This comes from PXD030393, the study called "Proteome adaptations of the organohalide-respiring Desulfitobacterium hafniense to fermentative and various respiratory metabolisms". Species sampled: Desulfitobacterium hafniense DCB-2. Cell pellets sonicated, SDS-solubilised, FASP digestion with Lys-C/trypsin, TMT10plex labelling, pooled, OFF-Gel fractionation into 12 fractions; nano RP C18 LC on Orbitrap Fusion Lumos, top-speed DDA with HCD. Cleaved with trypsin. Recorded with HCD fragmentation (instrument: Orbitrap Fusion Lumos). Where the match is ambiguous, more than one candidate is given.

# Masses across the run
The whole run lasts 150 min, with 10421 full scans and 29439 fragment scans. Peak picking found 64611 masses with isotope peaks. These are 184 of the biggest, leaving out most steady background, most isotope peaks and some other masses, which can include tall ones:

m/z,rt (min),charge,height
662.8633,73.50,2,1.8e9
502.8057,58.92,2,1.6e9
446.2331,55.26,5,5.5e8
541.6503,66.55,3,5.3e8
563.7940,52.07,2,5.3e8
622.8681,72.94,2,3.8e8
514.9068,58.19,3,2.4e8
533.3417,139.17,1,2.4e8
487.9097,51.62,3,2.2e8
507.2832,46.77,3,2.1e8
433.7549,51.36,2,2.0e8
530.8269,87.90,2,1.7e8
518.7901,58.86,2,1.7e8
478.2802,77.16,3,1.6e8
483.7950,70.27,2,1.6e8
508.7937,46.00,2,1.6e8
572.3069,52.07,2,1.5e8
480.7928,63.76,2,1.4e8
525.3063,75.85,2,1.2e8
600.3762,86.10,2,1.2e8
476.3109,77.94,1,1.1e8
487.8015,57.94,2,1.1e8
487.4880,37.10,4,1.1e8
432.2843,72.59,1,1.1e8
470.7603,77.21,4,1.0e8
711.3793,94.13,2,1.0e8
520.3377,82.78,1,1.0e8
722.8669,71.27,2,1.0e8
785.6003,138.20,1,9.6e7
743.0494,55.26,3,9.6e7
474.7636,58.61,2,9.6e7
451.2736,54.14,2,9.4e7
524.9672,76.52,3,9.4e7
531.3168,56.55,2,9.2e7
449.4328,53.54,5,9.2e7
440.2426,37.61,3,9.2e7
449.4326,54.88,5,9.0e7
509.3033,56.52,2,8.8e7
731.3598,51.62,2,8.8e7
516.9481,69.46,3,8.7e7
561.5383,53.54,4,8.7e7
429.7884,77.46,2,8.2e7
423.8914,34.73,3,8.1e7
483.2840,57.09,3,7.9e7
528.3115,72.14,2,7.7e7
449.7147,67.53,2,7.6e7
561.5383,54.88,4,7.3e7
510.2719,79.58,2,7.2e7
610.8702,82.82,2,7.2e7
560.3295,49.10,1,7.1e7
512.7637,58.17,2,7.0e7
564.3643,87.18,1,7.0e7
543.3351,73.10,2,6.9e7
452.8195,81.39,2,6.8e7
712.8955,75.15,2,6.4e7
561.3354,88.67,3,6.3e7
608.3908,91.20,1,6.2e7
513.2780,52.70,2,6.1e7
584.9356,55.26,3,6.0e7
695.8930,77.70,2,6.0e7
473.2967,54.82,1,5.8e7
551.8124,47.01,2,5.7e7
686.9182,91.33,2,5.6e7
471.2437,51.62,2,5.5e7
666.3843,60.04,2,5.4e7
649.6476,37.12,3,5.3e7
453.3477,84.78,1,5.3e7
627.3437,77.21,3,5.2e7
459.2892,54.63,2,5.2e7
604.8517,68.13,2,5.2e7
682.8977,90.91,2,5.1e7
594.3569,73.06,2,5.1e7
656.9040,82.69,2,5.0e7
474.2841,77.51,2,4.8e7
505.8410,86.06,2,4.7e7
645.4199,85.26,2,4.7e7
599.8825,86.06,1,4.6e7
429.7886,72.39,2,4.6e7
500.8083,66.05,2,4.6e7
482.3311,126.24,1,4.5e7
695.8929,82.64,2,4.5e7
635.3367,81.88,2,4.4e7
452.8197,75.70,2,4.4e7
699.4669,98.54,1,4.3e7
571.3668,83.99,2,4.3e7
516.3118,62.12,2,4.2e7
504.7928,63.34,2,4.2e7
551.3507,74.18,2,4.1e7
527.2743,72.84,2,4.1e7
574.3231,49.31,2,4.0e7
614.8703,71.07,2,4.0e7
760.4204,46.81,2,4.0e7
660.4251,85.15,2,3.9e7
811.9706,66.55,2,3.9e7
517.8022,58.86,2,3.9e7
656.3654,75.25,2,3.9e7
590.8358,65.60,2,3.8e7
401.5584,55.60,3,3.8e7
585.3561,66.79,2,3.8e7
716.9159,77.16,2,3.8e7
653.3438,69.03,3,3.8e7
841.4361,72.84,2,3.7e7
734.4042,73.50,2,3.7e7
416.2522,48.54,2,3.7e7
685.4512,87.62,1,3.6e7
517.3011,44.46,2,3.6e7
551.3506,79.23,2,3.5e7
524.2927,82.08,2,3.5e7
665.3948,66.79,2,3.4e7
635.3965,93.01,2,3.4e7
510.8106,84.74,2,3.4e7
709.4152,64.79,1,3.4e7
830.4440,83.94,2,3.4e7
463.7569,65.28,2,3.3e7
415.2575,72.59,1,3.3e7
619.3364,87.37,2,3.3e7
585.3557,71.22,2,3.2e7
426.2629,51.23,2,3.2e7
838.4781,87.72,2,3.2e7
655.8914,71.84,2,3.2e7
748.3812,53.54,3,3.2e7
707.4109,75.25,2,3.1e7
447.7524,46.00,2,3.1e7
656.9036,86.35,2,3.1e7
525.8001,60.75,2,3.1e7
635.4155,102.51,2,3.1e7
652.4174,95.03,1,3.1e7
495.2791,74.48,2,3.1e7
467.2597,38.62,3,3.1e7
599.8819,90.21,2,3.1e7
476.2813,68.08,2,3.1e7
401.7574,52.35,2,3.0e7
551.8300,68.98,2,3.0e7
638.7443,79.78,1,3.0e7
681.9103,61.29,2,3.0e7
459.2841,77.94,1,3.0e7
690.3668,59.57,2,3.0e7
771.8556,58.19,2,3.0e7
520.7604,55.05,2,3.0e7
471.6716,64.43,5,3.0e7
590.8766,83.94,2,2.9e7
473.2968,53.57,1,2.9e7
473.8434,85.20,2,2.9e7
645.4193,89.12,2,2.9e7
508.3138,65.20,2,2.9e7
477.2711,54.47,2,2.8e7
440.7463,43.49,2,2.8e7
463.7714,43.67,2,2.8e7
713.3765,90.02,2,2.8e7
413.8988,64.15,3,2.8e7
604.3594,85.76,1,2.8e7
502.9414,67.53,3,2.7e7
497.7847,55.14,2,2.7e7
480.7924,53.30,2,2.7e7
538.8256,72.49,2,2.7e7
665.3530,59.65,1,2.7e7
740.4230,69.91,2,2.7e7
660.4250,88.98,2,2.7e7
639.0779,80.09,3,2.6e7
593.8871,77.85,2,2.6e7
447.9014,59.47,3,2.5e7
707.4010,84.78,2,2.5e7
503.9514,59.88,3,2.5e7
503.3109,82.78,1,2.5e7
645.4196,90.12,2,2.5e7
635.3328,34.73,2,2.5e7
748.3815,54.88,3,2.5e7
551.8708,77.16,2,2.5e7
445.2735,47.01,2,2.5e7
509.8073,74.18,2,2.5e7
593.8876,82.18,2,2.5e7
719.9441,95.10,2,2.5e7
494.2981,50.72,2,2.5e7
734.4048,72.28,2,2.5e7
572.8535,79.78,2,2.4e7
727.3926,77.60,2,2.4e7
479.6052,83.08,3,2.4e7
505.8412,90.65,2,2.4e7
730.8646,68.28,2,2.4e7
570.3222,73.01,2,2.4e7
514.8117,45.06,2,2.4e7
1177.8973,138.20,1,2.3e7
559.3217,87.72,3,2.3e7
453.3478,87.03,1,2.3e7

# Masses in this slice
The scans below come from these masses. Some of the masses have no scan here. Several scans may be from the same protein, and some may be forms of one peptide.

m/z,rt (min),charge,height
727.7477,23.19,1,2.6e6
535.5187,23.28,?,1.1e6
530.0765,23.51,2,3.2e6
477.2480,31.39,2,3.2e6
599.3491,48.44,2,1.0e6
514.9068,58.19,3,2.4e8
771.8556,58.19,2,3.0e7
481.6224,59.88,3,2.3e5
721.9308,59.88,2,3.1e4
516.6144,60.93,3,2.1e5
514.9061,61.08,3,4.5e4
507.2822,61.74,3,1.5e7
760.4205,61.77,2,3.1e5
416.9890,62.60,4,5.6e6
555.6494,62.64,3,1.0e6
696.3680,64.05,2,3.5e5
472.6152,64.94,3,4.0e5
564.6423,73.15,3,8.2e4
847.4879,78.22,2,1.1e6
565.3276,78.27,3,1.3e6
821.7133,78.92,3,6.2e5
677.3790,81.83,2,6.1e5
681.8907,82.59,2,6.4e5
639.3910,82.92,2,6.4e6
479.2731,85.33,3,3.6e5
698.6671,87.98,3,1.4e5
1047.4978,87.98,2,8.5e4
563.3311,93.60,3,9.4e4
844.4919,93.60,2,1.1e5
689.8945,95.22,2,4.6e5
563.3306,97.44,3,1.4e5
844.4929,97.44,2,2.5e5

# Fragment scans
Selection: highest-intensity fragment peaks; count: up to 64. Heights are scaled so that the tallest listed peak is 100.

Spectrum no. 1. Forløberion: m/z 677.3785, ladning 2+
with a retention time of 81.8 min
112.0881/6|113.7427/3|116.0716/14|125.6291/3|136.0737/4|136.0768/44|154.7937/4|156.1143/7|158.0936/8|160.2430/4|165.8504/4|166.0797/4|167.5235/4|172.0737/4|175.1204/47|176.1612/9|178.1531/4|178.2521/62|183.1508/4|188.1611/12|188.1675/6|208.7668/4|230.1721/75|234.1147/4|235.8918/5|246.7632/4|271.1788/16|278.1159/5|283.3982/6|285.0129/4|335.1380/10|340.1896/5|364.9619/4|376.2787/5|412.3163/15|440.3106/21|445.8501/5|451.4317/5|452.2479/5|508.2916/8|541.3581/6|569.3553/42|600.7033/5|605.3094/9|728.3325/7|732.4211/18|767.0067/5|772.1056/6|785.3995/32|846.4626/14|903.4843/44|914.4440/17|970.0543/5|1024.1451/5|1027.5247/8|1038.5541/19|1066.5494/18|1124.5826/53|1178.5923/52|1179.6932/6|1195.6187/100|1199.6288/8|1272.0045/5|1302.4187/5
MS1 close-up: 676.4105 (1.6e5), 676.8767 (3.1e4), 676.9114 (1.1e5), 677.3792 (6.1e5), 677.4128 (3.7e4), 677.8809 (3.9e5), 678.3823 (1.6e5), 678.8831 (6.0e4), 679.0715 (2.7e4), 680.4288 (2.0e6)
Peak annotations: 112.0881 imm. R-NH3, 136.0768 imm. Y, 158.0936 y1-NH3+, 175.1204 y1+, 230.1721 cleaved tag, 271.1788 y2-NH3+, 335.1380 internal YNG, 412.3163 a2+, 440.3106 b2+, 508.2916 y4+, 541.3581 a3+, 569.3553 b3+, 605.3094 y5-NH3+, 732.4211 b4+, 785.3995 y6+, 846.4626 b5+, 903.4843 b6+, 914.4440 y7+, 1027.5247 y8+, 1038.5541 a7+, 1066.5494 b7+
Best match: [+229.1629]-PIEYNGYLR
Est. probability: 99%
Protein: 3-chloro-4-hydroxyphenylacetate reductive dehalogenase (cprA, P81594)

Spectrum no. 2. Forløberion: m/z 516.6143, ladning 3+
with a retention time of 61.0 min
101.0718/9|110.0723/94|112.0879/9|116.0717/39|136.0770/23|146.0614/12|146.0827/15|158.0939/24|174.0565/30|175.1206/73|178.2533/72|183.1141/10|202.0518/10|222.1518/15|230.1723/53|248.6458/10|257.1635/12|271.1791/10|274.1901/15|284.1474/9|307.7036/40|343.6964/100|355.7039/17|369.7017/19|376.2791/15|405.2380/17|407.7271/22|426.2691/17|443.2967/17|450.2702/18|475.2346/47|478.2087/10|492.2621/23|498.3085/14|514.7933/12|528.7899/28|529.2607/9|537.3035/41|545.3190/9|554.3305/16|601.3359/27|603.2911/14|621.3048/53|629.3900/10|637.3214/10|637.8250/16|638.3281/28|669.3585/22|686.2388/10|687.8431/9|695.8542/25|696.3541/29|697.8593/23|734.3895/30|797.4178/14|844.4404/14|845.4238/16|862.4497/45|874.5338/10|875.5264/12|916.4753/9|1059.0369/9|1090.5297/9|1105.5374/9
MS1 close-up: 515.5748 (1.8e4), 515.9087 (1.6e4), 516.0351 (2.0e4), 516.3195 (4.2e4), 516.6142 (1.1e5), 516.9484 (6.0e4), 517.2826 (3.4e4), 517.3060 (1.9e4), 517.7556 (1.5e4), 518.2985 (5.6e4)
Peak annotations: 101.0718 imm. Q, 112.0879 imm. R-NH3, 158.0939 y1-NH3+, 175.1206 y1+, 222.1518 b2++, 230.1723 cleaved tag, 257.1635 y2-NH3+, 274.1901 y2+, 343.6964 b4++, 407.7271 b5++, 426.2691 b2-NH3+, 443.2967 b2+, 475.2346 y3-NH3+, 492.2621 y3+, 528.7899 b7++, 554.3305 b3-NH3+, 603.2911 y4-H2O+, 621.3048 y4+, 637.8250 b8++, 669.3585 b4-NH3+, 734.3895 y5+, 797.4178 b5-NH3+, 844.4404 y6-H2O+, 845.4238 y6-NH3+, 862.4497 y6+, 1105.5374 y8+
Best match: [+229.1629]-GRQDQIEW[+31.9898]VR
Est. probability: 90%
Protein: Precorrin-3B C17-methyltransferase (Dhaf_1300, B8G238)

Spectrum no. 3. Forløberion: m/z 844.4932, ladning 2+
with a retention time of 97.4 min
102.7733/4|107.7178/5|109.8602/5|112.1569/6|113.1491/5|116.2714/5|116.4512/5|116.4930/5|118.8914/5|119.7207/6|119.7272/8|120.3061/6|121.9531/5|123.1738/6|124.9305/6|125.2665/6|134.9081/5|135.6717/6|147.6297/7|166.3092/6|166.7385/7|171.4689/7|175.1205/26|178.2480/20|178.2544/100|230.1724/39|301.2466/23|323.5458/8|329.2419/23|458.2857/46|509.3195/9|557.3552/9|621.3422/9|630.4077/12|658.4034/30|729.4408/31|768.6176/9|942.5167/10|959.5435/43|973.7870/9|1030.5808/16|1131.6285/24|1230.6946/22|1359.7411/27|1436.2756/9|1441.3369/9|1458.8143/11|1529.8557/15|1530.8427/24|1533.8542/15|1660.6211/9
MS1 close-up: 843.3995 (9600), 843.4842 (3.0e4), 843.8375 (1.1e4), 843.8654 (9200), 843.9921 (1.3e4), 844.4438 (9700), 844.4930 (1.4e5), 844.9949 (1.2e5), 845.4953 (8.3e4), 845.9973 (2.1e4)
Peak annotations: 175.1205 y1+, 230.1724 cleaved tag, 301.2466 a1+, 329.2419 b1+, 458.2857 b2+, 557.3552 b3+, 621.3422 y5+, 630.4077 a4+, 658.4034 b4+, 729.4408 b5+, 942.5167 y8-NH3+, 959.5435 y8+, 1030.5808 y9+, 1131.6285 y10+, 1230.6946 y11+, 1359.7411 y12+
Best match: [+229.1629]-VEVTAPLQGM[+31.9898]ILR
Est. probability: 85%
Protein: Ribosome hibernation promoting factor (hpf, B8FYZ1)

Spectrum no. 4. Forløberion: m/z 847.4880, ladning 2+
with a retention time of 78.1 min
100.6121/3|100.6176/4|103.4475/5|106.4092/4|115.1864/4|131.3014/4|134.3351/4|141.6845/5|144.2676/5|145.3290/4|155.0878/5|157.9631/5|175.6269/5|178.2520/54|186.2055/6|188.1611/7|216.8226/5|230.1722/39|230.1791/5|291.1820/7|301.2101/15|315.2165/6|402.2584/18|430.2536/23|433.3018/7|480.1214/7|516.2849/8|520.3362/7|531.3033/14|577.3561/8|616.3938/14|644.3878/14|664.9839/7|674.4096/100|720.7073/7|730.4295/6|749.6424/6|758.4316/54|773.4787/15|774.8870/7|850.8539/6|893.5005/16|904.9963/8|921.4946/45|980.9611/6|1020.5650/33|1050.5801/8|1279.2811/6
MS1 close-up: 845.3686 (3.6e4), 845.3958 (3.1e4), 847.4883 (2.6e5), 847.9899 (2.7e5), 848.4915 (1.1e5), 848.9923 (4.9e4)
Peak annotations: 230.1722 cleaved tag, 301.2101 b1+, 402.2584 a2+, 430.2536 b2+, 433.3018 y2+, 520.3362 y3+, 531.3033 b3+, 577.3561 y4+, 616.3938 a4+, 644.3878 b4+, 674.4096 y5+, 758.4316 b5+, 773.4787 y6+, 893.5005 a6+, 921.4946 b6+, 1020.5650 b7+, 1050.5801 y8+
Best match: [+229.1629]-AETLNYVPGSGK[+229.1629]
Est. probability: 99%
Protein: 3-chloro-4-hydroxyphenylacetate reductive dehalogenase (cprA, P81594)

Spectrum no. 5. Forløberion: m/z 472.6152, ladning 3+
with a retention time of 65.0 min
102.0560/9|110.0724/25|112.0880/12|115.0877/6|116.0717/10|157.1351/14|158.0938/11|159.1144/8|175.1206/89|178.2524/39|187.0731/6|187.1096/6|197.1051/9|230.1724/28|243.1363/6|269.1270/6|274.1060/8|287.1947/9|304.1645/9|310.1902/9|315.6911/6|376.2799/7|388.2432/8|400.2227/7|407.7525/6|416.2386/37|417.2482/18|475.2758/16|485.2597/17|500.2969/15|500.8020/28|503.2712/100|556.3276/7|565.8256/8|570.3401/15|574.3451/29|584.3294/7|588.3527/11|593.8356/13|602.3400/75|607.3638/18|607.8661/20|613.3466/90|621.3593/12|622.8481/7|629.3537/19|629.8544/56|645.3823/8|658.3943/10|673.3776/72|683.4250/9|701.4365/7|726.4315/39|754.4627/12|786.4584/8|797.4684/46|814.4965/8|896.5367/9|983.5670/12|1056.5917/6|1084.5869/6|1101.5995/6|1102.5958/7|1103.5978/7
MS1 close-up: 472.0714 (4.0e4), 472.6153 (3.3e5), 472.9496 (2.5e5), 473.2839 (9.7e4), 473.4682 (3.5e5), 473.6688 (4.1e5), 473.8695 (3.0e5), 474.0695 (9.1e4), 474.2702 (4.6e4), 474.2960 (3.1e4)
Peak annotations: 102.0560 imm. E, 112.0880 imm. R-NH3, 158.0938 y1-NH3+, 159.1144 internal SV-CO, 175.1206 y1+, 187.1096 internal SV, 230.1724 cleaved tag, 243.1363 internal LE, 287.1947 b1+, 304.1645 y2+, 315.6911 y5++, 388.2432 a2+, 400.2227 y3-NH3+, 407.7525 y7++, 416.2386 b2+, 417.2482 y3+, 475.2758 a3+, 485.2597 b3-H2O+, 500.2969 b8++, 500.8020 y9++, 503.2712 b3+, 556.3276 y4-NH3+, 574.3451 a4+, 584.3294 b4-H2O+, 602.3400 b4+, 613.3466 y5-NH3+, 621.3593 b10++, 645.3823 a5+, 673.3776 b5+, 726.4315 y6-NH3+, 786.4584 b6+, 797.4684 y7-NH3+, 814.4965 y7+, 896.5367 y8-NH3+, 983.5670 y9-NH3+
Best match: [+229.1629]-GESVAIGRLER
Est. probability: 99%
Protein: Glutamate synthase (NADPH), homotetrameric (Dhaf_3501, B8FQ58)

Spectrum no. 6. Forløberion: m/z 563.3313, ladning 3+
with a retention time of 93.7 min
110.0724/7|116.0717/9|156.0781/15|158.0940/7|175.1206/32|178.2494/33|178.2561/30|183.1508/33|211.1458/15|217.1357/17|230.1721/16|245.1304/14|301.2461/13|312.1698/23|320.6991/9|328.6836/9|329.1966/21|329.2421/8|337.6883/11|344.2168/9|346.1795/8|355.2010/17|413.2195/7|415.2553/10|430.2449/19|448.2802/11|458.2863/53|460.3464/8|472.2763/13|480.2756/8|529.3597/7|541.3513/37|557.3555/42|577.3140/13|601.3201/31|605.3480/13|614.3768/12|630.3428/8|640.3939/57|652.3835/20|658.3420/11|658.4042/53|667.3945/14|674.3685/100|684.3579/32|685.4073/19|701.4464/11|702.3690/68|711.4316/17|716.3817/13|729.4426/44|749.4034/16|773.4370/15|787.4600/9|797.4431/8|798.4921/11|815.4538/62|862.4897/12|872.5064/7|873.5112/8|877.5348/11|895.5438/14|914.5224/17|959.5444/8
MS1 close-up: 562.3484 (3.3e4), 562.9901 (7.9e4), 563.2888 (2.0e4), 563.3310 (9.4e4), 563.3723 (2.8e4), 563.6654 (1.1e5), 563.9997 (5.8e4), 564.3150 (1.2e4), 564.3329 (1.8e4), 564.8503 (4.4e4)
Same neutral mass as scan 3, at another charge, but 4 min earlier. Recurring here: scan 3's b1+, b2+, b3+, b4+, b5+, y1+ and y8+.
Peak annotations: 158.0940 y1-NH3+, 175.1206 y1+, 230.1721 cleaved tag, 301.2461 a1+, 329.2421 b1+, 458.2863 b2+, 480.2756 y8++, 529.3597 a3+, 557.3555 b3+, 640.3939 b4-H2O+, 658.4042 b4+, 701.4464 a5+, 711.4316 b5-H2O+, 729.4426 b5+, 749.4034 y6+, 862.4897 y7+, 959.5444 y8+
Best match: [+229.1629]-VEVTAPLQGM[+31.9898]ILR
Est. probability: 85%
Protein: Ribosome hibernation promoting factor (hpf, B8FYZ1)

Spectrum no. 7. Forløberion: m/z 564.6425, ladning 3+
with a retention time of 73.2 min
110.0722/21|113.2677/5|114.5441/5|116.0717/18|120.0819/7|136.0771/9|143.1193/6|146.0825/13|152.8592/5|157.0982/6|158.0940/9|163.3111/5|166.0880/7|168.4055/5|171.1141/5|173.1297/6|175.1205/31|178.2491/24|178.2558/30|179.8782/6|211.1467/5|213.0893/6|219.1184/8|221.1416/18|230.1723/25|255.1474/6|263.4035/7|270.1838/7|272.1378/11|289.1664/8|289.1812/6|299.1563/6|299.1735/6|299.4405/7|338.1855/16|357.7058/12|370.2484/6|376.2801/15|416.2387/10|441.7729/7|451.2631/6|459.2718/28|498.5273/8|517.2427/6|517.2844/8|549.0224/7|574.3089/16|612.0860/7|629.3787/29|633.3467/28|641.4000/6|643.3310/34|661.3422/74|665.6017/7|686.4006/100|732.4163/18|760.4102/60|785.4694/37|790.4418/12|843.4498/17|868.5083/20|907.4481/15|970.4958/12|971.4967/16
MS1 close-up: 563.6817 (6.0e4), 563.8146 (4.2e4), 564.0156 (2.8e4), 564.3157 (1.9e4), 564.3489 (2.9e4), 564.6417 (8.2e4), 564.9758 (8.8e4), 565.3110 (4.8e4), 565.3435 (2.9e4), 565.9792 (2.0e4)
Peak annotations: 143.1193 internal GI-CO, 157.0982 internal VG, 158.0940 y1-NH3+, 171.1141 internal GI, 175.1205 y1+, 230.1723 cleaved tag, 272.1378 y2-NH3+, 289.1664 y2+, 299.1735 internal GGIA, 416.2387 b2+, 459.2718 y4+, 517.2844 b3+, 574.3089 b4+, 629.3787 y6+, 633.3467 a5+, 643.3310 b5-H2O+, 661.3422 b5+, 686.4006 y7+, 732.4163 a6+, 760.4102 b6+, 785.4694 y8+, 843.4498 b7-CH4SO+, 868.5083 y9-CH4SO+, 907.4481 b7+
Best match: [+229.1629]-GETGSVM[+15.9949]VGGIAVNR
Est. probability: 99%
Protein: Oxidoreductase domain protein (Dhaf_4503, B8FWK6)

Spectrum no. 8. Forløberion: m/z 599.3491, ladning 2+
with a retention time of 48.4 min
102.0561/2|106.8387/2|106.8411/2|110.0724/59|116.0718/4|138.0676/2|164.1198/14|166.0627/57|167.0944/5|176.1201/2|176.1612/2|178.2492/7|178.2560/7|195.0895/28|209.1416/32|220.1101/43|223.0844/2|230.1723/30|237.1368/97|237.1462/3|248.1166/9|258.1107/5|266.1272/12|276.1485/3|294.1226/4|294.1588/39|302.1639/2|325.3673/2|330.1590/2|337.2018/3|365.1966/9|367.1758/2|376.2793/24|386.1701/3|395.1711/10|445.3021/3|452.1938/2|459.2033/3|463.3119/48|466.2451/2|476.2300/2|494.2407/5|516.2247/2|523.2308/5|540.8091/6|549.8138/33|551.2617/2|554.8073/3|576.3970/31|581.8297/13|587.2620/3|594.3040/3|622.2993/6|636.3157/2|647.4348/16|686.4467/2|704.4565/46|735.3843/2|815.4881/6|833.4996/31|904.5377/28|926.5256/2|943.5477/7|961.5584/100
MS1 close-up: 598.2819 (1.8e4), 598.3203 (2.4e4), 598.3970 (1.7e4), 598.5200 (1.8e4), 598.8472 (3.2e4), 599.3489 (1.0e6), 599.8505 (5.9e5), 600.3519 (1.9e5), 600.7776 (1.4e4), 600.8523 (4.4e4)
Peak annotations: 102.0561 imm. E, 110.0724 imm. H, 167.0944 internal HG-CO, 195.0895 internal HG, 209.1416 a2+, 230.1723 cleaved tag, 237.1368 b2+, 258.1107 internal GAE, 266.1272 internal HGA, 276.1485 b3-H2O+, 294.1588 b3+, 337.2018 a4+, 365.1966 b4+, 376.2793 y1+, 395.1711 internal HGAE, 445.3021 y2-H2O+, 463.3119 y2+, 466.2451 a5+, 476.2300 b5-H2O+, 494.2407 b5+, 540.8091 y9-H2O++, 549.8138 y9++, 551.2617 b6+, 576.3970 y3+, 594.3040 a7+, 622.2993 b7+, 647.4348 y4+, 686.4467 y5-H2O+, 704.4565 y5+, 735.3843 b8+, 815.4881 y6-H2O+, 833.4996 y6+, 904.5377 y7+, 943.5477 y8-H2O+, 961.5584 y8+
Best match: VHGAEGALSK[+229.1629]
Est. probability: 99%
Protein: D-lactate dehydrogenase (Cytochrome) (Dhaf_4382, B8FVI5)

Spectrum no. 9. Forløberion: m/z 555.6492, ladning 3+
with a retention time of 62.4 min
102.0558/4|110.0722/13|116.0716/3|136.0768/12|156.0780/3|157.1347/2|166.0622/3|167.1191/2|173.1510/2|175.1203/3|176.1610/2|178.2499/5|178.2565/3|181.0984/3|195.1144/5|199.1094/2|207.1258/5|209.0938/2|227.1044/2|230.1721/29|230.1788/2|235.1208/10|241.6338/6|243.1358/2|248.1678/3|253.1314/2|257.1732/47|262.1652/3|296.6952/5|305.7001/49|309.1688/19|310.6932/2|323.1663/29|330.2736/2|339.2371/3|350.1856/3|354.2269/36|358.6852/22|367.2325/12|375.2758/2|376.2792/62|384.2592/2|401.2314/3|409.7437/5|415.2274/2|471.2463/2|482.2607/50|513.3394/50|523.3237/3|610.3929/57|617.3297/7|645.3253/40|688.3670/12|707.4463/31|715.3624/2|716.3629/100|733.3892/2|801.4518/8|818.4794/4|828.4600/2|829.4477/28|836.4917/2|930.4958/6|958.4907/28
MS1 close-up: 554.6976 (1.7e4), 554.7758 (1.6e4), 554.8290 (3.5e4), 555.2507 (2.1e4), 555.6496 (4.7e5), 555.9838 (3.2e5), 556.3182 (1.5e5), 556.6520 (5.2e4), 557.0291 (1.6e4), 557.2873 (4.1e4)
Peak annotations: 102.0558 imm. E, 110.0722 imm. H, 136.0768 imm. Y, 167.1191 internal PP-CO, 195.1144 internal PP, 199.1094 internal EP-CO, 207.1258 internal PH-CO, 209.0938 internal EP-H2O, 227.1044 internal EP, 230.1721 cleaved tag, 235.1208 internal PH, 241.6338 b2++, 243.1358 internal IE, 257.1732 y2++, 305.7001 y3++, 323.1663 b3++, 339.2371 a1+, 354.2269 y4++, 358.6852 b4++, 367.2325 b1+, 376.2792 y1+, 409.7437 y5-H2O++, 415.2274 b5++, 482.2607 b2+, 513.3394 y2+, 610.3929 y3+, 617.3297 a3+, 645.3253 b3+, 688.3670 a4+, 707.4463 y4+, 716.3629 b4+, 801.4518 a5+, 818.4794 y5-H2O+, 829.4477 b5+, 836.4917 y5+, 930.4958 a6+, 958.4907 b6+
Best match: [+229.1629]-HDYAIEPPHK[+229.1629]
Est. probability: 99%
Protein: Phosphopentomutase (deoB, B8FPN5)

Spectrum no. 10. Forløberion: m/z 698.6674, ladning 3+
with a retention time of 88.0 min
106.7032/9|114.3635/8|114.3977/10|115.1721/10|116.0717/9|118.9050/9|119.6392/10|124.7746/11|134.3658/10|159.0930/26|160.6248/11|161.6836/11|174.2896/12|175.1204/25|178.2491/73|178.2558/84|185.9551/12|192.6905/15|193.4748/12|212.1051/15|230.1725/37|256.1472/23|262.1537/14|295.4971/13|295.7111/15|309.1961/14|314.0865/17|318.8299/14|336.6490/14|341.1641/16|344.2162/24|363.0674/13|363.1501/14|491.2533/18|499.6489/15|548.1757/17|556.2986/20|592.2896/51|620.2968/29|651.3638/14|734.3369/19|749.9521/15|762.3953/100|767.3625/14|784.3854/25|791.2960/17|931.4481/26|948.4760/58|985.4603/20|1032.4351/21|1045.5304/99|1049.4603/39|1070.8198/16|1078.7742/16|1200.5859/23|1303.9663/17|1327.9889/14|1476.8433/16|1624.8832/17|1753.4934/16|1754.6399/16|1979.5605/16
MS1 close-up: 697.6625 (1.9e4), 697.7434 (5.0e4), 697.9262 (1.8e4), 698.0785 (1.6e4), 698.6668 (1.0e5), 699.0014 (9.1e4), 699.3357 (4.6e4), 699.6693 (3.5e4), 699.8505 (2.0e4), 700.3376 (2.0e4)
Peak annotations: 159.0930 imm. W, 175.1204 y1+, 230.1725 cleaved tag, 262.1537 y2+, 341.1641 internal PWG, 344.2162 b1+, 491.2533 b2+, 556.2986 b3-CH4SO+, 592.2896 y5+, 620.2968 b3+, 734.3369 b4+, 762.3953 y7+, 784.3854 b5-CH4SO+, 931.4481 y8-NH3+, 948.4760 y8+, 985.4603 b7-CH4SO+, 1032.4351 b7-NH3+, 1045.5304 y9+, 1049.4603 b7+
Best match: [+229.1629]-NM[+15.9949]ENNSNPWGIGWSSR
Est. probability: 99%
Protein: 4Fe-4S ferredoxin-type domain-containing protein (Dhaf_2860, B8FXG4)

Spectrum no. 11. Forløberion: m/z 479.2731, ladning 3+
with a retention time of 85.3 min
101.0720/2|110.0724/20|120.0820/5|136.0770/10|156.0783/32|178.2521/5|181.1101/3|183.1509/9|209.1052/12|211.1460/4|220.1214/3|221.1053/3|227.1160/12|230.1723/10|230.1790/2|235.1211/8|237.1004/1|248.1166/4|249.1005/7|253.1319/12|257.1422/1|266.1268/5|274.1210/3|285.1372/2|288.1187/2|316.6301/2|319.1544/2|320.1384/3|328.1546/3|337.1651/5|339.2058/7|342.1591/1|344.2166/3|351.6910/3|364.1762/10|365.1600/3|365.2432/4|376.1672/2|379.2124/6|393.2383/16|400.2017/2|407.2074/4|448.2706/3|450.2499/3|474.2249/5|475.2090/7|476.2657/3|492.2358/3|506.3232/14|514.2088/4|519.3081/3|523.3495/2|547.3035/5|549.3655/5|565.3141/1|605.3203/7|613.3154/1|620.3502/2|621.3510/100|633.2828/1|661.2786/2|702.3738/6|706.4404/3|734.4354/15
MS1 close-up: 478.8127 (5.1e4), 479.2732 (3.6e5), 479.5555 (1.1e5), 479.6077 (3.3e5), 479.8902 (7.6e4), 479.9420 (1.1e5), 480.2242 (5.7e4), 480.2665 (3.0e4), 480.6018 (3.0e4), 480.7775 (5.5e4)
Peak annotations: 101.0720 imm. Q, 110.0724 imm. H, 136.0770 imm. Y, 156.0783 y1+, 183.1509 internal LP-CO, 209.1052 y2-H2O+, 211.1460 internal LP, 227.1160 y2+, 230.1723 cleaved tag, 266.1268 internal QH, 337.1651 internal QHA, 339.2058 internal PLQ, 351.6910 y6++, 364.1762 y3+, 365.2432 a1+, 379.2124 internal LQH, 393.2383 b1+, 450.2499 internal LQHA, 474.2249 y4-H2O+, 475.2090 y4-NH3+, 476.2657 internal PLQH, 492.2358 y4+, 506.3232 b2+, 547.3035 internal PLQHA, 605.3203 y5+, 621.3510 b3+, 702.3738 y6+, 706.4404 a4+, 734.4354 b4+
Best match: [+229.1629]-YLDLPLQHAH
Est. probability: 99%
Protein: Ribosomal protein uS12 methylthiotransferase RimO (rimO, Q24W37)

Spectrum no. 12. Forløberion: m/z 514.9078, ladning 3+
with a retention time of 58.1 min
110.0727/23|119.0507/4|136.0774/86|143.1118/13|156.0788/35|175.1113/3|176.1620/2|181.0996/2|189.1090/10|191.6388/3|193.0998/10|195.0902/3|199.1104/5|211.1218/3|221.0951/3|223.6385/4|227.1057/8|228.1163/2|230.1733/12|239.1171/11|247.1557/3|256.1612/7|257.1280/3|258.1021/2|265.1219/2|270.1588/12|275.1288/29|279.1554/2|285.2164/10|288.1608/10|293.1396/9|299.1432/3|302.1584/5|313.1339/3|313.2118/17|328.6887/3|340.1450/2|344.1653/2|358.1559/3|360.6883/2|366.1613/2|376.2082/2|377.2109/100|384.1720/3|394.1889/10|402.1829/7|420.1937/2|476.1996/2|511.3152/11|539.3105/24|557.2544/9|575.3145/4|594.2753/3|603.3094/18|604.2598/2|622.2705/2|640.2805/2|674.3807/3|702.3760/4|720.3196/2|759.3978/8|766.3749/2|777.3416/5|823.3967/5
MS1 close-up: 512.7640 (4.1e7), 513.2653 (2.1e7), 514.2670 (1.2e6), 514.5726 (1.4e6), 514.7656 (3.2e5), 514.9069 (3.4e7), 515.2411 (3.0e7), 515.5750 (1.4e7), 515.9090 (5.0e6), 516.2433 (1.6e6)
Peak annotations: 110.0727 imm. H, 136.0774 imm. Y, 156.0788 y1+, 193.0998 internal YG-CO, 199.1104 internal PE-CO, 211.1218 internal TH-CO, 221.0951 internal YG, 227.1057 internal PE, 230.1733 cleaved tag, 239.1171 internal TH, 265.1219 internal YT, 275.1288 y2-H2O+, 293.1396 y2+, 377.2109 b1+, 384.1720 internal YTH-H2O, 394.1889 y3+, 402.1829 internal YTH, 539.3105 b3-CH4SO+, 557.2544 y4+, 575.3145 a3+, 603.3094 b3+, 702.3760 b4-CH4SO+, 720.3196 y5+, 759.3978 b5-CH4SO+, 766.3749 b4+, 777.3416 y6+, 823.3967 b5+
Best match: [+229.1629]-M[+15.9949]PEYGYYTHH
Est. probability: 99%
Protein: 3-chloro-4-hydroxyphenylacetate reductive dehalogenase (cprA, P81594)

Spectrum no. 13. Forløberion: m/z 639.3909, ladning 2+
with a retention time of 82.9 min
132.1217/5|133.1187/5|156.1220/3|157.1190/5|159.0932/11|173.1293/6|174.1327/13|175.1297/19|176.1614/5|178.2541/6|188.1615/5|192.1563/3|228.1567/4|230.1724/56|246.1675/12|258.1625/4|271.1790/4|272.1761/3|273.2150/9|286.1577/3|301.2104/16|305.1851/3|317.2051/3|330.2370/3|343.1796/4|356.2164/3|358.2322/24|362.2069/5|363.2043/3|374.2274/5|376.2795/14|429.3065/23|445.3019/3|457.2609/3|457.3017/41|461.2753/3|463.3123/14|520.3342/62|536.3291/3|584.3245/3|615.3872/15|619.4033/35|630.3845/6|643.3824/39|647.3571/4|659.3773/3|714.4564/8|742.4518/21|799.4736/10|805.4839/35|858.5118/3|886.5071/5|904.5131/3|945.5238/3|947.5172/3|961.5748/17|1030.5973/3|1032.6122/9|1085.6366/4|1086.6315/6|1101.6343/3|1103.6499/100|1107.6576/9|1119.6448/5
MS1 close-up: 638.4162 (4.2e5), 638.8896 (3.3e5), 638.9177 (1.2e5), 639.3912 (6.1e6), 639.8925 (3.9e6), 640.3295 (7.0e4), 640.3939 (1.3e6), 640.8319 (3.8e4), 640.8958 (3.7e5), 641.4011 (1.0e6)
Peak annotations: 159.0932 imm. W, 230.1724 cleaved tag, 273.2150 a1+, 301.2104 b1+, 330.2370 a2+, 358.2322 b2+, 376.2795 y1+, 429.3065 a3+, 445.3019 y2-H2O+, 457.3017 b3+, 463.3123 y2+, 520.3342 y3+, 619.4033 y4+, 630.3845 precursor-H2O++, 659.3773 b4+
Best match: [+229.1629]-AGVW[+15.9949]VGSK[+229.1629]
Est. probability: 70%
Protein: 3-chloro-4-hydroxyphenylacetate reductive dehalogenase (cprA, P81594), if the peptide is right

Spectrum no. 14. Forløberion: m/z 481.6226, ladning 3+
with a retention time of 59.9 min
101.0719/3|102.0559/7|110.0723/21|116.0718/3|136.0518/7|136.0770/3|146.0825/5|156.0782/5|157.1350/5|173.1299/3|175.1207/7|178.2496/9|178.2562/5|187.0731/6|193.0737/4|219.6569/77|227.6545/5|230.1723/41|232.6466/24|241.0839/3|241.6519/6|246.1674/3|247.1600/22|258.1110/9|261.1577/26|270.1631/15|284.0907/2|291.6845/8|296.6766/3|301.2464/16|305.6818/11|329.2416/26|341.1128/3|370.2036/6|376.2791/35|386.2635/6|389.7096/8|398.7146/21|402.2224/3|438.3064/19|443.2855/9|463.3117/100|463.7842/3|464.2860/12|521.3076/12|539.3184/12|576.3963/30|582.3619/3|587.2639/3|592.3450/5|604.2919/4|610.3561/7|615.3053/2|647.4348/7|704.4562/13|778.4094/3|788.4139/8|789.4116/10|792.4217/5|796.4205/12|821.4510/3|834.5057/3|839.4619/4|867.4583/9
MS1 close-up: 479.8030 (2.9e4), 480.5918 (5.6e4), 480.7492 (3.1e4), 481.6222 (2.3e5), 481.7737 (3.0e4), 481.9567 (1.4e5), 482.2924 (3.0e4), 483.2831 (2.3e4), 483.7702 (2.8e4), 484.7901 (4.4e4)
Compared with scan 8, this peptide measures about 245.16 Da heavier. Recurring here: that scan's y1+, y2+, y3+, y4+ and y5+. Shifted by that mass: scan 8's b3+ to 539.3184, b4+ to 610.3561, b6+ to 796.4205, b7+ to 867.4583.
Peak annotations: 102.0559 imm. E, 110.0723 imm. H, 187.0731 internal EG, 230.1723 cleaved tag, 232.6466 b2-H2O++, 241.6519 b2++, 258.1110 internal GAE, 261.1577 b3-H2O++, 270.1631 b3++, 296.6766 b4-H2O++, 301.2464 a1+, 305.6818 b4++, 329.2416 b1+, 370.2036 b5++, 376.2791 y1+, 389.7096 b6-H2O++, 398.7146 b6++, 463.3117 y2+, 464.2860 b2-H2O+, 521.3076 b3-H2O+, 539.3184 b3+, 576.3963 y3+, 582.3619 a4+, 592.3450 b4-H2O+, 610.3561 b4+, 647.4348 y4+, 704.4562 y5+, 778.4094 b6-H2O+, 796.4205 b6+, 839.4619 a7+, 867.4583 b7+
Best match: [+229.1629]-VH[+15.9949]GAEGALSK[+229.1629]
Est. probability: 90%
Protein: D-lactate dehydrogenase (Cytochrome) (Dhaf_4382, B8FVI5)

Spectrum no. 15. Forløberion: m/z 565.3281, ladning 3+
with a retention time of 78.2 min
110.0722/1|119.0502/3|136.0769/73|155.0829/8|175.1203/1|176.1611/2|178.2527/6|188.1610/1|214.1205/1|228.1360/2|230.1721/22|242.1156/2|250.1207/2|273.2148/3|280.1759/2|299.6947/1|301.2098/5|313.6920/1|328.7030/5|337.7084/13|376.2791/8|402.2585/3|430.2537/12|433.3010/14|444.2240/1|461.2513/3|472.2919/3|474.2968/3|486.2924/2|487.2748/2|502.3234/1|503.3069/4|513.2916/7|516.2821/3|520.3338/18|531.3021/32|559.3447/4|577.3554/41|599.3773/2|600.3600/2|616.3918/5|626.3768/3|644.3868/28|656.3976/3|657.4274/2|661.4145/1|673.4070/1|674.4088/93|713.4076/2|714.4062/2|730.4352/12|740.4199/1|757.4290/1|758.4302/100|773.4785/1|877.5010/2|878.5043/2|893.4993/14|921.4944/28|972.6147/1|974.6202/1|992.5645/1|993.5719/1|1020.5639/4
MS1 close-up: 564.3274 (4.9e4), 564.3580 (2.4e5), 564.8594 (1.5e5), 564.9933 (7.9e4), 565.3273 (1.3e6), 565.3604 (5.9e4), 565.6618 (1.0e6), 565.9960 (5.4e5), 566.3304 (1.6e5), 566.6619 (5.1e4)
Same neutral mass as scan 4, in a different charge state and at about the same time. Recurring here: scan 4's b5+, b6+, b7+, y2+, y3+, y4+, y5+ and y6+.
Peak annotations: 136.0769 imm. Y, 155.0829 internal PG, 228.1360 internal LN, 230.1721 cleaved tag, 242.1156 internal PGS, 273.2148 a1+, 280.1759 y4-H2O++, 301.2098 b1+, 328.7030 y5-H2O++, 337.7084 y5++, 376.2791 y1+, 402.2585 a2+, 430.2537 b2+, 433.3010 y2+, 502.3234 y3-H2O+, 503.3069 a3+, 513.2916 b3-H2O+, 520.3338 y3+, 531.3021 b3+, 559.3447 y4-H2O+, 577.3554 y4+, 616.3918 a4+, 626.3768 b4-H2O+, 644.3868 b4+, 656.3976 y5-H2O+, 674.4088 y5+, 730.4352 a5+, 740.4199 b5-H2O+, 758.4302 b5+, 773.4785 y6+, 893.4993 a6+, 921.4944 b6+, 992.5645 a7+, 993.5719 a7+ iso1, 1020.5639 b7+
Best match: [+229.1629]-AETLNYVPGSGK[+229.1629]
Est. probability: 99%
Protein: 3-chloro-4-hydroxyphenylacetate reductive dehalogenase (cprA, P81594)

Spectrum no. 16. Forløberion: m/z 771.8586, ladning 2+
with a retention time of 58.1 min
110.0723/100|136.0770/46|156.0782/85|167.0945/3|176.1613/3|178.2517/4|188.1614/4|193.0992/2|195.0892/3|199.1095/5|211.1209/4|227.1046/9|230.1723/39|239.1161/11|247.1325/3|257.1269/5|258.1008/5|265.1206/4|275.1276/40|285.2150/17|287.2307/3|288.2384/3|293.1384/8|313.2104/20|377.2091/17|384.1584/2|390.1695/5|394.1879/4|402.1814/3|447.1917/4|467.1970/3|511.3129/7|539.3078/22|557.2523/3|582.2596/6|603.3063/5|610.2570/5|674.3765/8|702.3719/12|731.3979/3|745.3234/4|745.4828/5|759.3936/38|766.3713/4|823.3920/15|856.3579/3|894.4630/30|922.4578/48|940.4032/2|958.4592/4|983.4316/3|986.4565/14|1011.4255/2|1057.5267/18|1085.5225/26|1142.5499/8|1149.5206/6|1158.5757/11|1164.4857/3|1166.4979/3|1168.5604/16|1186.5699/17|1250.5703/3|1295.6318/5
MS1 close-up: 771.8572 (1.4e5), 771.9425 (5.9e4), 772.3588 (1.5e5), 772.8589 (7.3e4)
The same neutral mass as scan 12, in a different charge state and at about the same time. The peaks in common include scan 12's b1+, b3+, b4+, b5+, y1+, y2+, y3+ and y4+.
Peak annotations: 110.0723 imm. H, 136.0770 imm. Y, 156.0782 y1+, 230.1723 cleaved tag, 275.1276 y2-H2O+, 293.1384 y2+, 377.2091 b1+, 384.1584 internal YGY, 390.1695 internal PEY, 394.1879 y3+, 402.1814 internal YTH, 447.1917 internal PEYG, 539.3078 b3-CH4SO+, 557.2523 y4+, 603.3063 b3+, 610.2570 internal PEYGY, 702.3719 b4-CH4SO+, 759.3936 b5-CH4SO+, 766.3713 b4+, 823.3920 b5+, 922.4578 b6-CH4SO+, 940.4032 y7+, 958.4592 a6+, 986.4565 b6+, 1085.5225 b7-CH4SO+, 1149.5206 b7+, 1166.4979 y9+, 1186.5699 b8-CH4SO+, 1250.5703 b8+
Best match: [+229.1629]-M[+15.9949]PEYGYYTHH
Est. probability: 99%
Protein: 3-chloro-4-hydroxyphenylacetate reductive dehalogenase (cprA, P81594)

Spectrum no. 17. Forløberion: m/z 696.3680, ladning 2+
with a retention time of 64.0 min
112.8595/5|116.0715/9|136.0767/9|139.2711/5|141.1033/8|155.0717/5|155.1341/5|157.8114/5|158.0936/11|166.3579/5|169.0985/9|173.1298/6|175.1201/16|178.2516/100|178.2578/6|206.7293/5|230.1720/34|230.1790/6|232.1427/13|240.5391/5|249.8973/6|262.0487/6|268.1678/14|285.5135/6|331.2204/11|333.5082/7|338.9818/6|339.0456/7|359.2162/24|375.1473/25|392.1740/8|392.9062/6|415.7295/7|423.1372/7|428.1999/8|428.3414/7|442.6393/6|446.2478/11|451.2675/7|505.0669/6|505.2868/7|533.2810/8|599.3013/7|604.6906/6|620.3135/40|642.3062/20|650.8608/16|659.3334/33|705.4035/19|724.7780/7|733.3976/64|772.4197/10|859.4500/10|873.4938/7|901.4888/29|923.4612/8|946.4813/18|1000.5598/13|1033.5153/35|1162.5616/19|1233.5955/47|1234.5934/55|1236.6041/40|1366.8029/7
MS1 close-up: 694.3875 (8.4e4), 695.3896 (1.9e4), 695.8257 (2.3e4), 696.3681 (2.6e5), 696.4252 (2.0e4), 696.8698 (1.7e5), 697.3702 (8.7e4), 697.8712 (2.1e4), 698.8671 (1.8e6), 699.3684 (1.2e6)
Peak annotations: 141.1033 internal PA-CO, 158.0936 y1-NH3+, 169.0985 internal PA, 175.1201 y1+, 230.1720 cleaved tag, 232.1427 y2+, 268.1678 internal PAV, 331.2204 a1+, 359.2162 b1+, 375.1473 y3-NH3+, 392.1740 y3+, 428.1999 internal PAVC[+57.0215], 446.2478 b2+, 505.2868 a3+, 533.2810 b3+, 620.3135 b4+, 642.3062 y6-NH3+, 659.3334 y6+, 705.4035 a5+, 733.3976 b5+, 772.4197 y7+, 859.4500 y8+, 873.4938 a7+, 901.4888 b7+, 946.4813 y9+, 1000.5598 b8+, 1033.5153 y10+
Best match: [+229.1629]-Q[+0.9840]SSSLPAVC[+57.0215]GR
Est. probability: 99%
Protein: Glutamate synthase (NADPH), homotetrameric (Dhaf_3501, B8FQ58)

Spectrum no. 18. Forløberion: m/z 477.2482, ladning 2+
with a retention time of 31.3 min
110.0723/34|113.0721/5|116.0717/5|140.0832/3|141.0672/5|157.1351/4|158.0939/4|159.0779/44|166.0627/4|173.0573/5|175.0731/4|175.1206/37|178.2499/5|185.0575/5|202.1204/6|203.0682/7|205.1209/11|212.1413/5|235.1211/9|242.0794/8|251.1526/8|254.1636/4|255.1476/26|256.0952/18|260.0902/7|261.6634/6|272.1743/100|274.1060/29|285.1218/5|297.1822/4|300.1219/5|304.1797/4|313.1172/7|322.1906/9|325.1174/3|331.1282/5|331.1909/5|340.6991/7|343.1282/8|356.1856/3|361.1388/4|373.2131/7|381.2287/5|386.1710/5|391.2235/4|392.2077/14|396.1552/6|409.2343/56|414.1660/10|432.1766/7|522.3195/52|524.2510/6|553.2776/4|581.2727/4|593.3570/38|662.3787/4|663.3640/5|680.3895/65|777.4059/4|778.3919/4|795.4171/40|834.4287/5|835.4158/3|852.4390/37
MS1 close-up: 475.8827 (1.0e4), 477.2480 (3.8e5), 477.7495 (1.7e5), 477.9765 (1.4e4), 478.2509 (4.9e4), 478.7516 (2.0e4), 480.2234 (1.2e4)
Peak annotations: 110.0723 imm. H, 141.0672 b2-H2O+, 158.0939 y1-NH3+, 159.0779 b2+, 173.0573 internal GD, 175.0731 internal DS-CO, 175.1206 y1+, 185.0575 internal DS-H2O, 203.0682 internal DS, 235.1211 internal HP, 242.0794 internal GDS-H2O, 251.1526 internal IH, 254.1636 y2-H2O+, 255.1476 y2-NH3+, 256.0952 b3-H2O+, 260.0902 internal GDS, 261.6634 y4++, 272.1743 y2+, 274.1060 b3+, 297.1822 y5++, 322.1906 internal AIH, 331.1282 internal GDSA, 340.6991 y6++, 343.1282 b4-H2O+, 361.1388 b4+, 391.2235 y3-H2O+, 392.2077 y3-NH3+, 409.2343 y3+, 414.1660 b5-H2O+, 432.1766 b5+, 522.3195 y4+, 593.3570 y5+, 662.3787 y6-H2O+, 663.3640 y6-NH3+, 680.3895 y6+, 777.4059 y7-H2O+, 778.3919 y7-NH3+, 795.4171 y7+, 834.4287 y8-H2O+, 835.4158 y8-NH3+, 852.4390 y8+
Best match: TGDSAIHPR
Est. probability: 99%
Protein: 3-chloro-4-hydroxyphenylacetate reductive dehalogenase (cprA, P81594)

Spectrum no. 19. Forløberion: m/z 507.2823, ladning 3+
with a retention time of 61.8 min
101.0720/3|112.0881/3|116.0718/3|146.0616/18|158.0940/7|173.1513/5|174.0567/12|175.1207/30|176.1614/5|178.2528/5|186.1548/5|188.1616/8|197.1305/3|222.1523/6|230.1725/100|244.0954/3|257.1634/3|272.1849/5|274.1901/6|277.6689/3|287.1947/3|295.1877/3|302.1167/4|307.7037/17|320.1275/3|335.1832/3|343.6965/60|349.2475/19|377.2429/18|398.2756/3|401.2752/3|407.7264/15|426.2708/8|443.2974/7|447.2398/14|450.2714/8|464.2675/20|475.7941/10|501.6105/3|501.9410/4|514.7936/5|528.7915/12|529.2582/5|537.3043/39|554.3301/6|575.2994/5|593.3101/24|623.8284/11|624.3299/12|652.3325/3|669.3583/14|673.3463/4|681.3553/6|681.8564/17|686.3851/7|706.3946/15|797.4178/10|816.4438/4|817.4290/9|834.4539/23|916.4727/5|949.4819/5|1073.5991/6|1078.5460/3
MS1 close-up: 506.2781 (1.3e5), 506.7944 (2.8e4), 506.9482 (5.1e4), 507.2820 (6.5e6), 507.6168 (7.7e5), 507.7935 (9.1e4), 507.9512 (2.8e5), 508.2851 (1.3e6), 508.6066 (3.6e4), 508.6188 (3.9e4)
Compared with scan 2, this peptide measures about 28.00 Da lighter. Recurring here: scan 2's b2+, b2++, b4++, b5++, b7++, y1+ and y2+. Shifted by that mass, divided by the ion's charge: that scan's b8++ to 623.8284, y3+ to 464.2675, y4+ to 593.3101, y5+ to 706.3946, y6+ to 834.4539.
Peak annotations: 101.0720 imm. Q, 112.0881 imm. R-NH3, 158.0940 y1-NH3+, 175.1207 y1+, 222.1523 b2++, 230.1725 cleaved tag, 244.0954 internal QD, 257.1634 y2-NH3+, 274.1901 y2+, 277.6689 b3-NH3++, 287.1947 b1+, 302.1167 internal EW[+3.9949]-H2O, 320.1275 internal EW[+3.9949], 335.1832 b4-NH3++, 343.6965 b4++, 407.7264 b5++, 426.2708 b2-NH3+, 443.2974 b2+, 447.2398 y3-NH3+, 464.2675 y3+, 501.6105 precursor-NH3+++, 501.9410 precursor-NH3+++ iso1, 528.7915 b7++, 554.3301 b3-NH3+, 575.2994 y4-H2O+, 593.3101 y4+, 623.8284 b8++, 624.3299 b8++ iso1, 669.3583 b4-NH3+, 686.3851 b4+, 706.3946 y5+, 797.4178 b5-NH3+, 816.4438 y6-H2O+, 817.4290 y6-NH3+, 834.4539 y6+, 949.4819 y7+
Best match: [+229.1629]-GRQDQIEW[+3.9949]VR
Est. probability: 90%
Protein: Precorrin-3B C17-methyltransferase (Dhaf_1300, B8G238)

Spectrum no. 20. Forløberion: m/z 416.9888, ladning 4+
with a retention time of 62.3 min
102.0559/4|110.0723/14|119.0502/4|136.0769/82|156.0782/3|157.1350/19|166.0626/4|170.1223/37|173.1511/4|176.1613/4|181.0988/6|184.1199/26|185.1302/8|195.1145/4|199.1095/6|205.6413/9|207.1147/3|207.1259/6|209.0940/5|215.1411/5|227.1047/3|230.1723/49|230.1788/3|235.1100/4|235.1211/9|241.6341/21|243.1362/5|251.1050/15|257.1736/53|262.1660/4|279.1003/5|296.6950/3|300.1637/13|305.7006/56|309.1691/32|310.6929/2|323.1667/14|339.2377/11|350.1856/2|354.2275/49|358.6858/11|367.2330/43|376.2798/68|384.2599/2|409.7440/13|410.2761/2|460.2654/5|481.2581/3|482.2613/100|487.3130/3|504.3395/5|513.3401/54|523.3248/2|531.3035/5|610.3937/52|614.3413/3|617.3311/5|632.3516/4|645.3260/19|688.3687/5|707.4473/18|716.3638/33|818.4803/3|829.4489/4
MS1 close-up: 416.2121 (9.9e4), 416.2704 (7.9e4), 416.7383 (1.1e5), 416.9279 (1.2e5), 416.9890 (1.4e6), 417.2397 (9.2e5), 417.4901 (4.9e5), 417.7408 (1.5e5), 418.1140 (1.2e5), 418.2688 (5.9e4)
The same neutral mass as scan 9, in a different charge state and at about the same time. Shared peaks include scan 9's b5+, y1+, y2+, y2++, y3+, y3++, y4+ and y4++.
Peak annotations: 102.0559 imm. E, 110.0723 imm. H, 136.0769 imm. Y, 157.1350 internal AI-CO, 184.1199 b1++, 185.1302 internal AI, 195.1145 internal PP, 199.1095 internal EP-CO, 207.1147 internal YA-CO, 207.1259 internal PH-CO, 209.0940 internal EP-H2O, 215.1411 internal IE-CO, 227.1047 internal EP, 230.1723 cleaved tag, 235.1100 internal YA, 235.1211 internal PH, 241.6341 b2++, 243.1362 internal IE, 251.1050 internal DY-CO, 257.1736 y2++, 279.1003 internal DY, 305.7006 y3++, 323.1667 b3++, 339.2377 a1+, 354.2275 y4++, 358.6858 b4++, 367.2330 b1+, 376.2798 y1+, 409.7440 y5-H2O++, 482.2613 b2+, 513.3401 y2+, 610.3937 y3+, 617.3311 a3+, 645.3260 b3+, 688.3687 a4+, 707.4473 y4+, 716.3638 b4+, 818.4803 y5-H2O+, 829.4489 b5+
Best match: [+229.1629]-HDYAIEPPHK[+229.1629]
Est. probability: 99%
Protein: Phosphopentomutase (deoB, B8FPN5)

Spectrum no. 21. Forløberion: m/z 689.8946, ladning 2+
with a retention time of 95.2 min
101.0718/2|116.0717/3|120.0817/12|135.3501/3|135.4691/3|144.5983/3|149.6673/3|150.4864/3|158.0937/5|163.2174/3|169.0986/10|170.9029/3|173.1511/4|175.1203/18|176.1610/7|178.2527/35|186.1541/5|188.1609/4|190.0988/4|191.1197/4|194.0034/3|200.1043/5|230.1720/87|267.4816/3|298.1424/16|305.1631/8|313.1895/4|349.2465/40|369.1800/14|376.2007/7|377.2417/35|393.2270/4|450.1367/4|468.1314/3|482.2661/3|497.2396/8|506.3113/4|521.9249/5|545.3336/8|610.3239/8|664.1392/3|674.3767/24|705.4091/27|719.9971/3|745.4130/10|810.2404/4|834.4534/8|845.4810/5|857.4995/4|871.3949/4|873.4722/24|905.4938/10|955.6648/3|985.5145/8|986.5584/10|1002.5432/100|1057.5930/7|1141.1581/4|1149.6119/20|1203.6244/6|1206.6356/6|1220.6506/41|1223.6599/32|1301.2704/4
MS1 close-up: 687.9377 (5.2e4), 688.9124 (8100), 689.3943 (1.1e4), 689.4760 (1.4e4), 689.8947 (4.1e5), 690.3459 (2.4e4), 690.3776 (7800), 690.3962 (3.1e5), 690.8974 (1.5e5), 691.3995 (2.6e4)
Peak annotations: 101.0718 imm. Q, 120.0817 imm. F, 158.0937 y1-NH3+, 169.0986 internal PA, 175.1203 y1+, 200.1043 internal AQ, 230.1720 cleaved tag, 298.1424 internal PAE, 305.1631 y2-NH3+, 313.1895 internal AQL, 349.2465 a1+, 369.1800 internal PAEA, 376.2007 y3-NH3+, 377.2417 b1+, 393.2270 y3+, 497.2396 internal PAEAQ, 506.3113 y4+, 545.3336 b3+, 610.3239 internal PAEAQL, 674.3767 b4+, 705.4091 y6+, 745.4130 b5+, 834.4534 y7+, 845.4810 a6+, 873.4722 b6+, 905.4938 y8+, 985.5145 y9-NH3+, 986.5584 b7+, 1002.5432 y9+, 1057.5930 b8+
Best match: [+229.1629]-FPAEAQLAFR
Est. probability: 99%
Protein: 4Fe-4S ferredoxin-type domain-containing protein (Dhaf_2860, B8FXG4)

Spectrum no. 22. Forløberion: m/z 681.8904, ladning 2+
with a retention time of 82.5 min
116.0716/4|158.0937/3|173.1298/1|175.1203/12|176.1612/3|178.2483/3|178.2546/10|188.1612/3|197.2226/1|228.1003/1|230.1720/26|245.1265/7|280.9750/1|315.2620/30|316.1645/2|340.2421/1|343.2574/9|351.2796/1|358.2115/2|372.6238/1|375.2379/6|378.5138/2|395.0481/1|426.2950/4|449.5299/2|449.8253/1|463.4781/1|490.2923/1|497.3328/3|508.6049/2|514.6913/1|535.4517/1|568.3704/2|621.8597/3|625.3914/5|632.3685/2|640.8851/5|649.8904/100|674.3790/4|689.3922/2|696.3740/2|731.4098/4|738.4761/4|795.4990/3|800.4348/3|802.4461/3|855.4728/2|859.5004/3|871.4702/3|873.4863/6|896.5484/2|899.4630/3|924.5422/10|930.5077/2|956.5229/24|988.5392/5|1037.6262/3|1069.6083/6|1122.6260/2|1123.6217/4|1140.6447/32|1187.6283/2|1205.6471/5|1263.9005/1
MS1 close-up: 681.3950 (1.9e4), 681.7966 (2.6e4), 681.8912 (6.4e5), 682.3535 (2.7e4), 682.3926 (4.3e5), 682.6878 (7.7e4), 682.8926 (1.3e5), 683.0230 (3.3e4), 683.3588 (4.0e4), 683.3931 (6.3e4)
Peak annotations: 158.0937 y1-NH3+, 175.1203 y1+, 230.1720 cleaved tag, 245.1265 y2-NH3+, 315.2620 a1+, 343.2574 b1+, 358.2115 y3-NH3+, 375.2379 y3+, 426.2950 b2-CH4SO+, 490.2923 b2+, 497.3328 b3-CH4SO+, 568.3704 b4-CH4SO+, 625.3914 b5-CH4SO+, 632.3685 b4+, 649.8904 precursor-CH4SO++, 689.3922 b5+, 731.4098 y7+, 738.4761 b6-CH4SO+, 795.4990 b7-CH4SO+, 802.4461 y8+, 855.4728 y9-H2O+, 859.5004 b7+, 873.4863 y9+, 924.5422 b8-CH4SO+, 956.5229 y10-CH4SO+, 988.5392 b8+, 1037.6262 b9-CH4SO+
Best match: [+229.1629]-IM[+15.9949]AAGLGELSR
Est. probability: 99%
Protein: 3-chloro-4-hydroxyphenylacetate reductive dehalogenase (cprA, P81594)

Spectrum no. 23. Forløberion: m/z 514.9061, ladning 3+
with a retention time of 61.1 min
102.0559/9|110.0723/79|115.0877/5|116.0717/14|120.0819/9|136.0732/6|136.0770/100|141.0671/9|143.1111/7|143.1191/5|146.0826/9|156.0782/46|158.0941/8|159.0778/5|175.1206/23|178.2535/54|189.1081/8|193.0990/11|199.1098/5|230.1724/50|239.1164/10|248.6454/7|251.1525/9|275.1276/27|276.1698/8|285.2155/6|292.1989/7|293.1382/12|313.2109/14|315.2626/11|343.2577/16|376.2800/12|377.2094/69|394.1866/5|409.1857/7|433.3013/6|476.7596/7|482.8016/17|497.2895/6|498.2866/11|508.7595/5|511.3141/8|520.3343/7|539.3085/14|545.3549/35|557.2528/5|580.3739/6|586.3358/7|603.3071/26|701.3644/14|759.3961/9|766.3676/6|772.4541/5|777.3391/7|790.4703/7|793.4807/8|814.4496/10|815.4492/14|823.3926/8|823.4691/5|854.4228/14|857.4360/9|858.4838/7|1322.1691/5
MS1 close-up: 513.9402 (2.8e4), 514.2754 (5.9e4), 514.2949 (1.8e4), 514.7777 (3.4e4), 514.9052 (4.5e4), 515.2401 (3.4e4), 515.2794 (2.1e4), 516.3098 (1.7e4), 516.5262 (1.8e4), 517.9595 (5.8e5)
The same precursor as scan 12, but 3 min later. Recurring here: that scan's b3+, b4+, b5+, y1+, y2+, y3+, y4+ and y6+.
Peak annotations: 102.0559 imm. E, 110.0723 imm. H, 136.0770 imm. Y, 156.0782 y1+, 230.1724 cleaved tag, 275.1276 y2-H2O+, 293.1382 y2+, 377.2094 b1+, 394.1866 y3+, 539.3085 b3-CH4SO+, 557.2528 y4+, 603.3071 b3+, 759.3961 b5-CH4SO+, 766.3676 b4+, 777.3391 y6+, 823.3926 b5+
Best match: [+229.1629]-M[+15.9949]PEYGYYTHH
Est. probability: 99%
Protein: 3-chloro-4-hydroxyphenylacetate reductive dehalogenase (cprA, P81594)

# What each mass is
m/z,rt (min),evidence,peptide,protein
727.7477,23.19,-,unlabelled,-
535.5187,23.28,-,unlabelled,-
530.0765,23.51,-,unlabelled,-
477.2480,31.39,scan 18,TGDSAIHPR,cprA
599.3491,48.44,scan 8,VHGAEGALSK[+229.1629],D-lactate dehydrogenase (Cytochrome) (B8FVI5)
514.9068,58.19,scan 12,[+229.1629]-M[+15.9949]PEYGYYTHH,cprA
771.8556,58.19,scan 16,[+229.1629]-M[+15.9949]PEYGYYTHH,cprA
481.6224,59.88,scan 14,[+229.1629]-VH[+15.9949]GAEGALSK[+229.1629],D-lactate dehydrogenase (Cytochrome) (B8FVI5)
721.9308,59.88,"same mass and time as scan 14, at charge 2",[+229.1629]-VH[+15.9949]GAEGALSK[+229.1629],D-lactate dehydrogenase (Cytochrome) (B8FVI5)
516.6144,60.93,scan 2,[+229.1629]-GRQDQIEW[+31.9898]VR,Precorrin-3B C17-methyltransferase (B8G238)
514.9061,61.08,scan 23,[+229.1629]-M[+15.9949]PEYGYYTHH,cprA
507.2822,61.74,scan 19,[+229.1629]-GRQDQIEW[+3.9949]VR,Precorrin-3B C17-methyltransferase (B8G238)
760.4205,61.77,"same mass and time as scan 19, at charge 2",[+229.1629]-GRQDQIEW[+3.9949]VR,Precorrin-3B C17-methyltransferase (B8G238)
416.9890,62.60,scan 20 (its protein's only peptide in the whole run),[+229.1629]-HDYAIEPPHK[+229.1629],deoB (rests on one peptide)
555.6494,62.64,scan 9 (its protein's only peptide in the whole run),[+229.1629]-HDYAIEPPHK[+229.1629],deoB (rests on one peptide)
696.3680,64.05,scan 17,[+229.1629]-Q[+0.9840]SSSLPAVC[+57.0215]GR,"Glutamate synthase (NADPH), homotetrameric (B8FQ58)"
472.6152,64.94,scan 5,[+229.1629]-GESVAIGRLER,"Glutamate synthase (NADPH), homotetrameric (B8FQ58)"
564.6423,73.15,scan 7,[+229.1629]-GETGSVM[+15.9949]VGGIAVNR,Oxidoreductase domain protein (B8FWK6)
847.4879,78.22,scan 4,[+229.1629]-AETLNYVPGSGK[+229.1629],cprA
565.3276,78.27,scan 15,[+229.1629]-AETLNYVPGSGK[+229.1629],cprA
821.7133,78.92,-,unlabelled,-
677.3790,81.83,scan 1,[+229.1629]-PIEYNGYLR,cprA
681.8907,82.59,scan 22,[+229.1629]-IM[+15.9949]AAGLGELSR,cprA
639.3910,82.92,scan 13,[+229.1629]-AGVW[+15.9949]VGSK[+229.1629] (uncertain),"cprA, if the peptide is right"
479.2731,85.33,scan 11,[+229.1629]-YLDLPLQHAH,rimO
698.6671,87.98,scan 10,[+229.1629]-NM[+15.9949]ENNSNPWGIGWSSR,4Fe-4S ferredoxin-type domain-containing protein (B8FXG4)
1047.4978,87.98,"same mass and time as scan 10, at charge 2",[+229.1629]-NM[+15.9949]ENNSNPWGIGWSSR,4Fe-4S ferredoxin-type domain-containing protein (B8FXG4)
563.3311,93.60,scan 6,[+229.1629]-VEVTAPLQGM[+31.9898]ILR,hpf
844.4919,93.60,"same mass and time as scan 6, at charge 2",[+229.1629]-VEVTAPLQGM[+31.9898]ILR,hpf
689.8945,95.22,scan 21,[+229.1629]-FPAEAQLAFR,4Fe-4S ferredoxin-type domain-containing protein (B8FXG4)
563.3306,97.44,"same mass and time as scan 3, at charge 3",[+229.1629]-VEVTAPLQGM[+31.9898]ILR,hpf
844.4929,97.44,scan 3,[+229.1629]-VEVTAPLQGM[+31.9898]ILR,hpf

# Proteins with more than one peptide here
- Scans 1, 4, 12, 15, 16, 18, 22 and 23: 5 peptides of 3-chloro-4-hydroxyphenylacetate reductive dehalogenase (cprA, P81594). These scans cover residues 43-54, 179-188, 281-300 and 351-359 of its 445 residues. Scan 13 may belong here too.
- Scans 5 and 17: 2 peptides of Glutamate synthase (NADPH), homotetrameric (Dhaf_3501, B8FQ58). These scans cover residues 80-90 and 108-118 of its 463 residues.
- Scans 10 and 21: 2 peptides of 4Fe-4S ferredoxin-type domain-containing protein (Dhaf_2860, B8FXG4). These scans cover residues 408-433 of its 699 residues.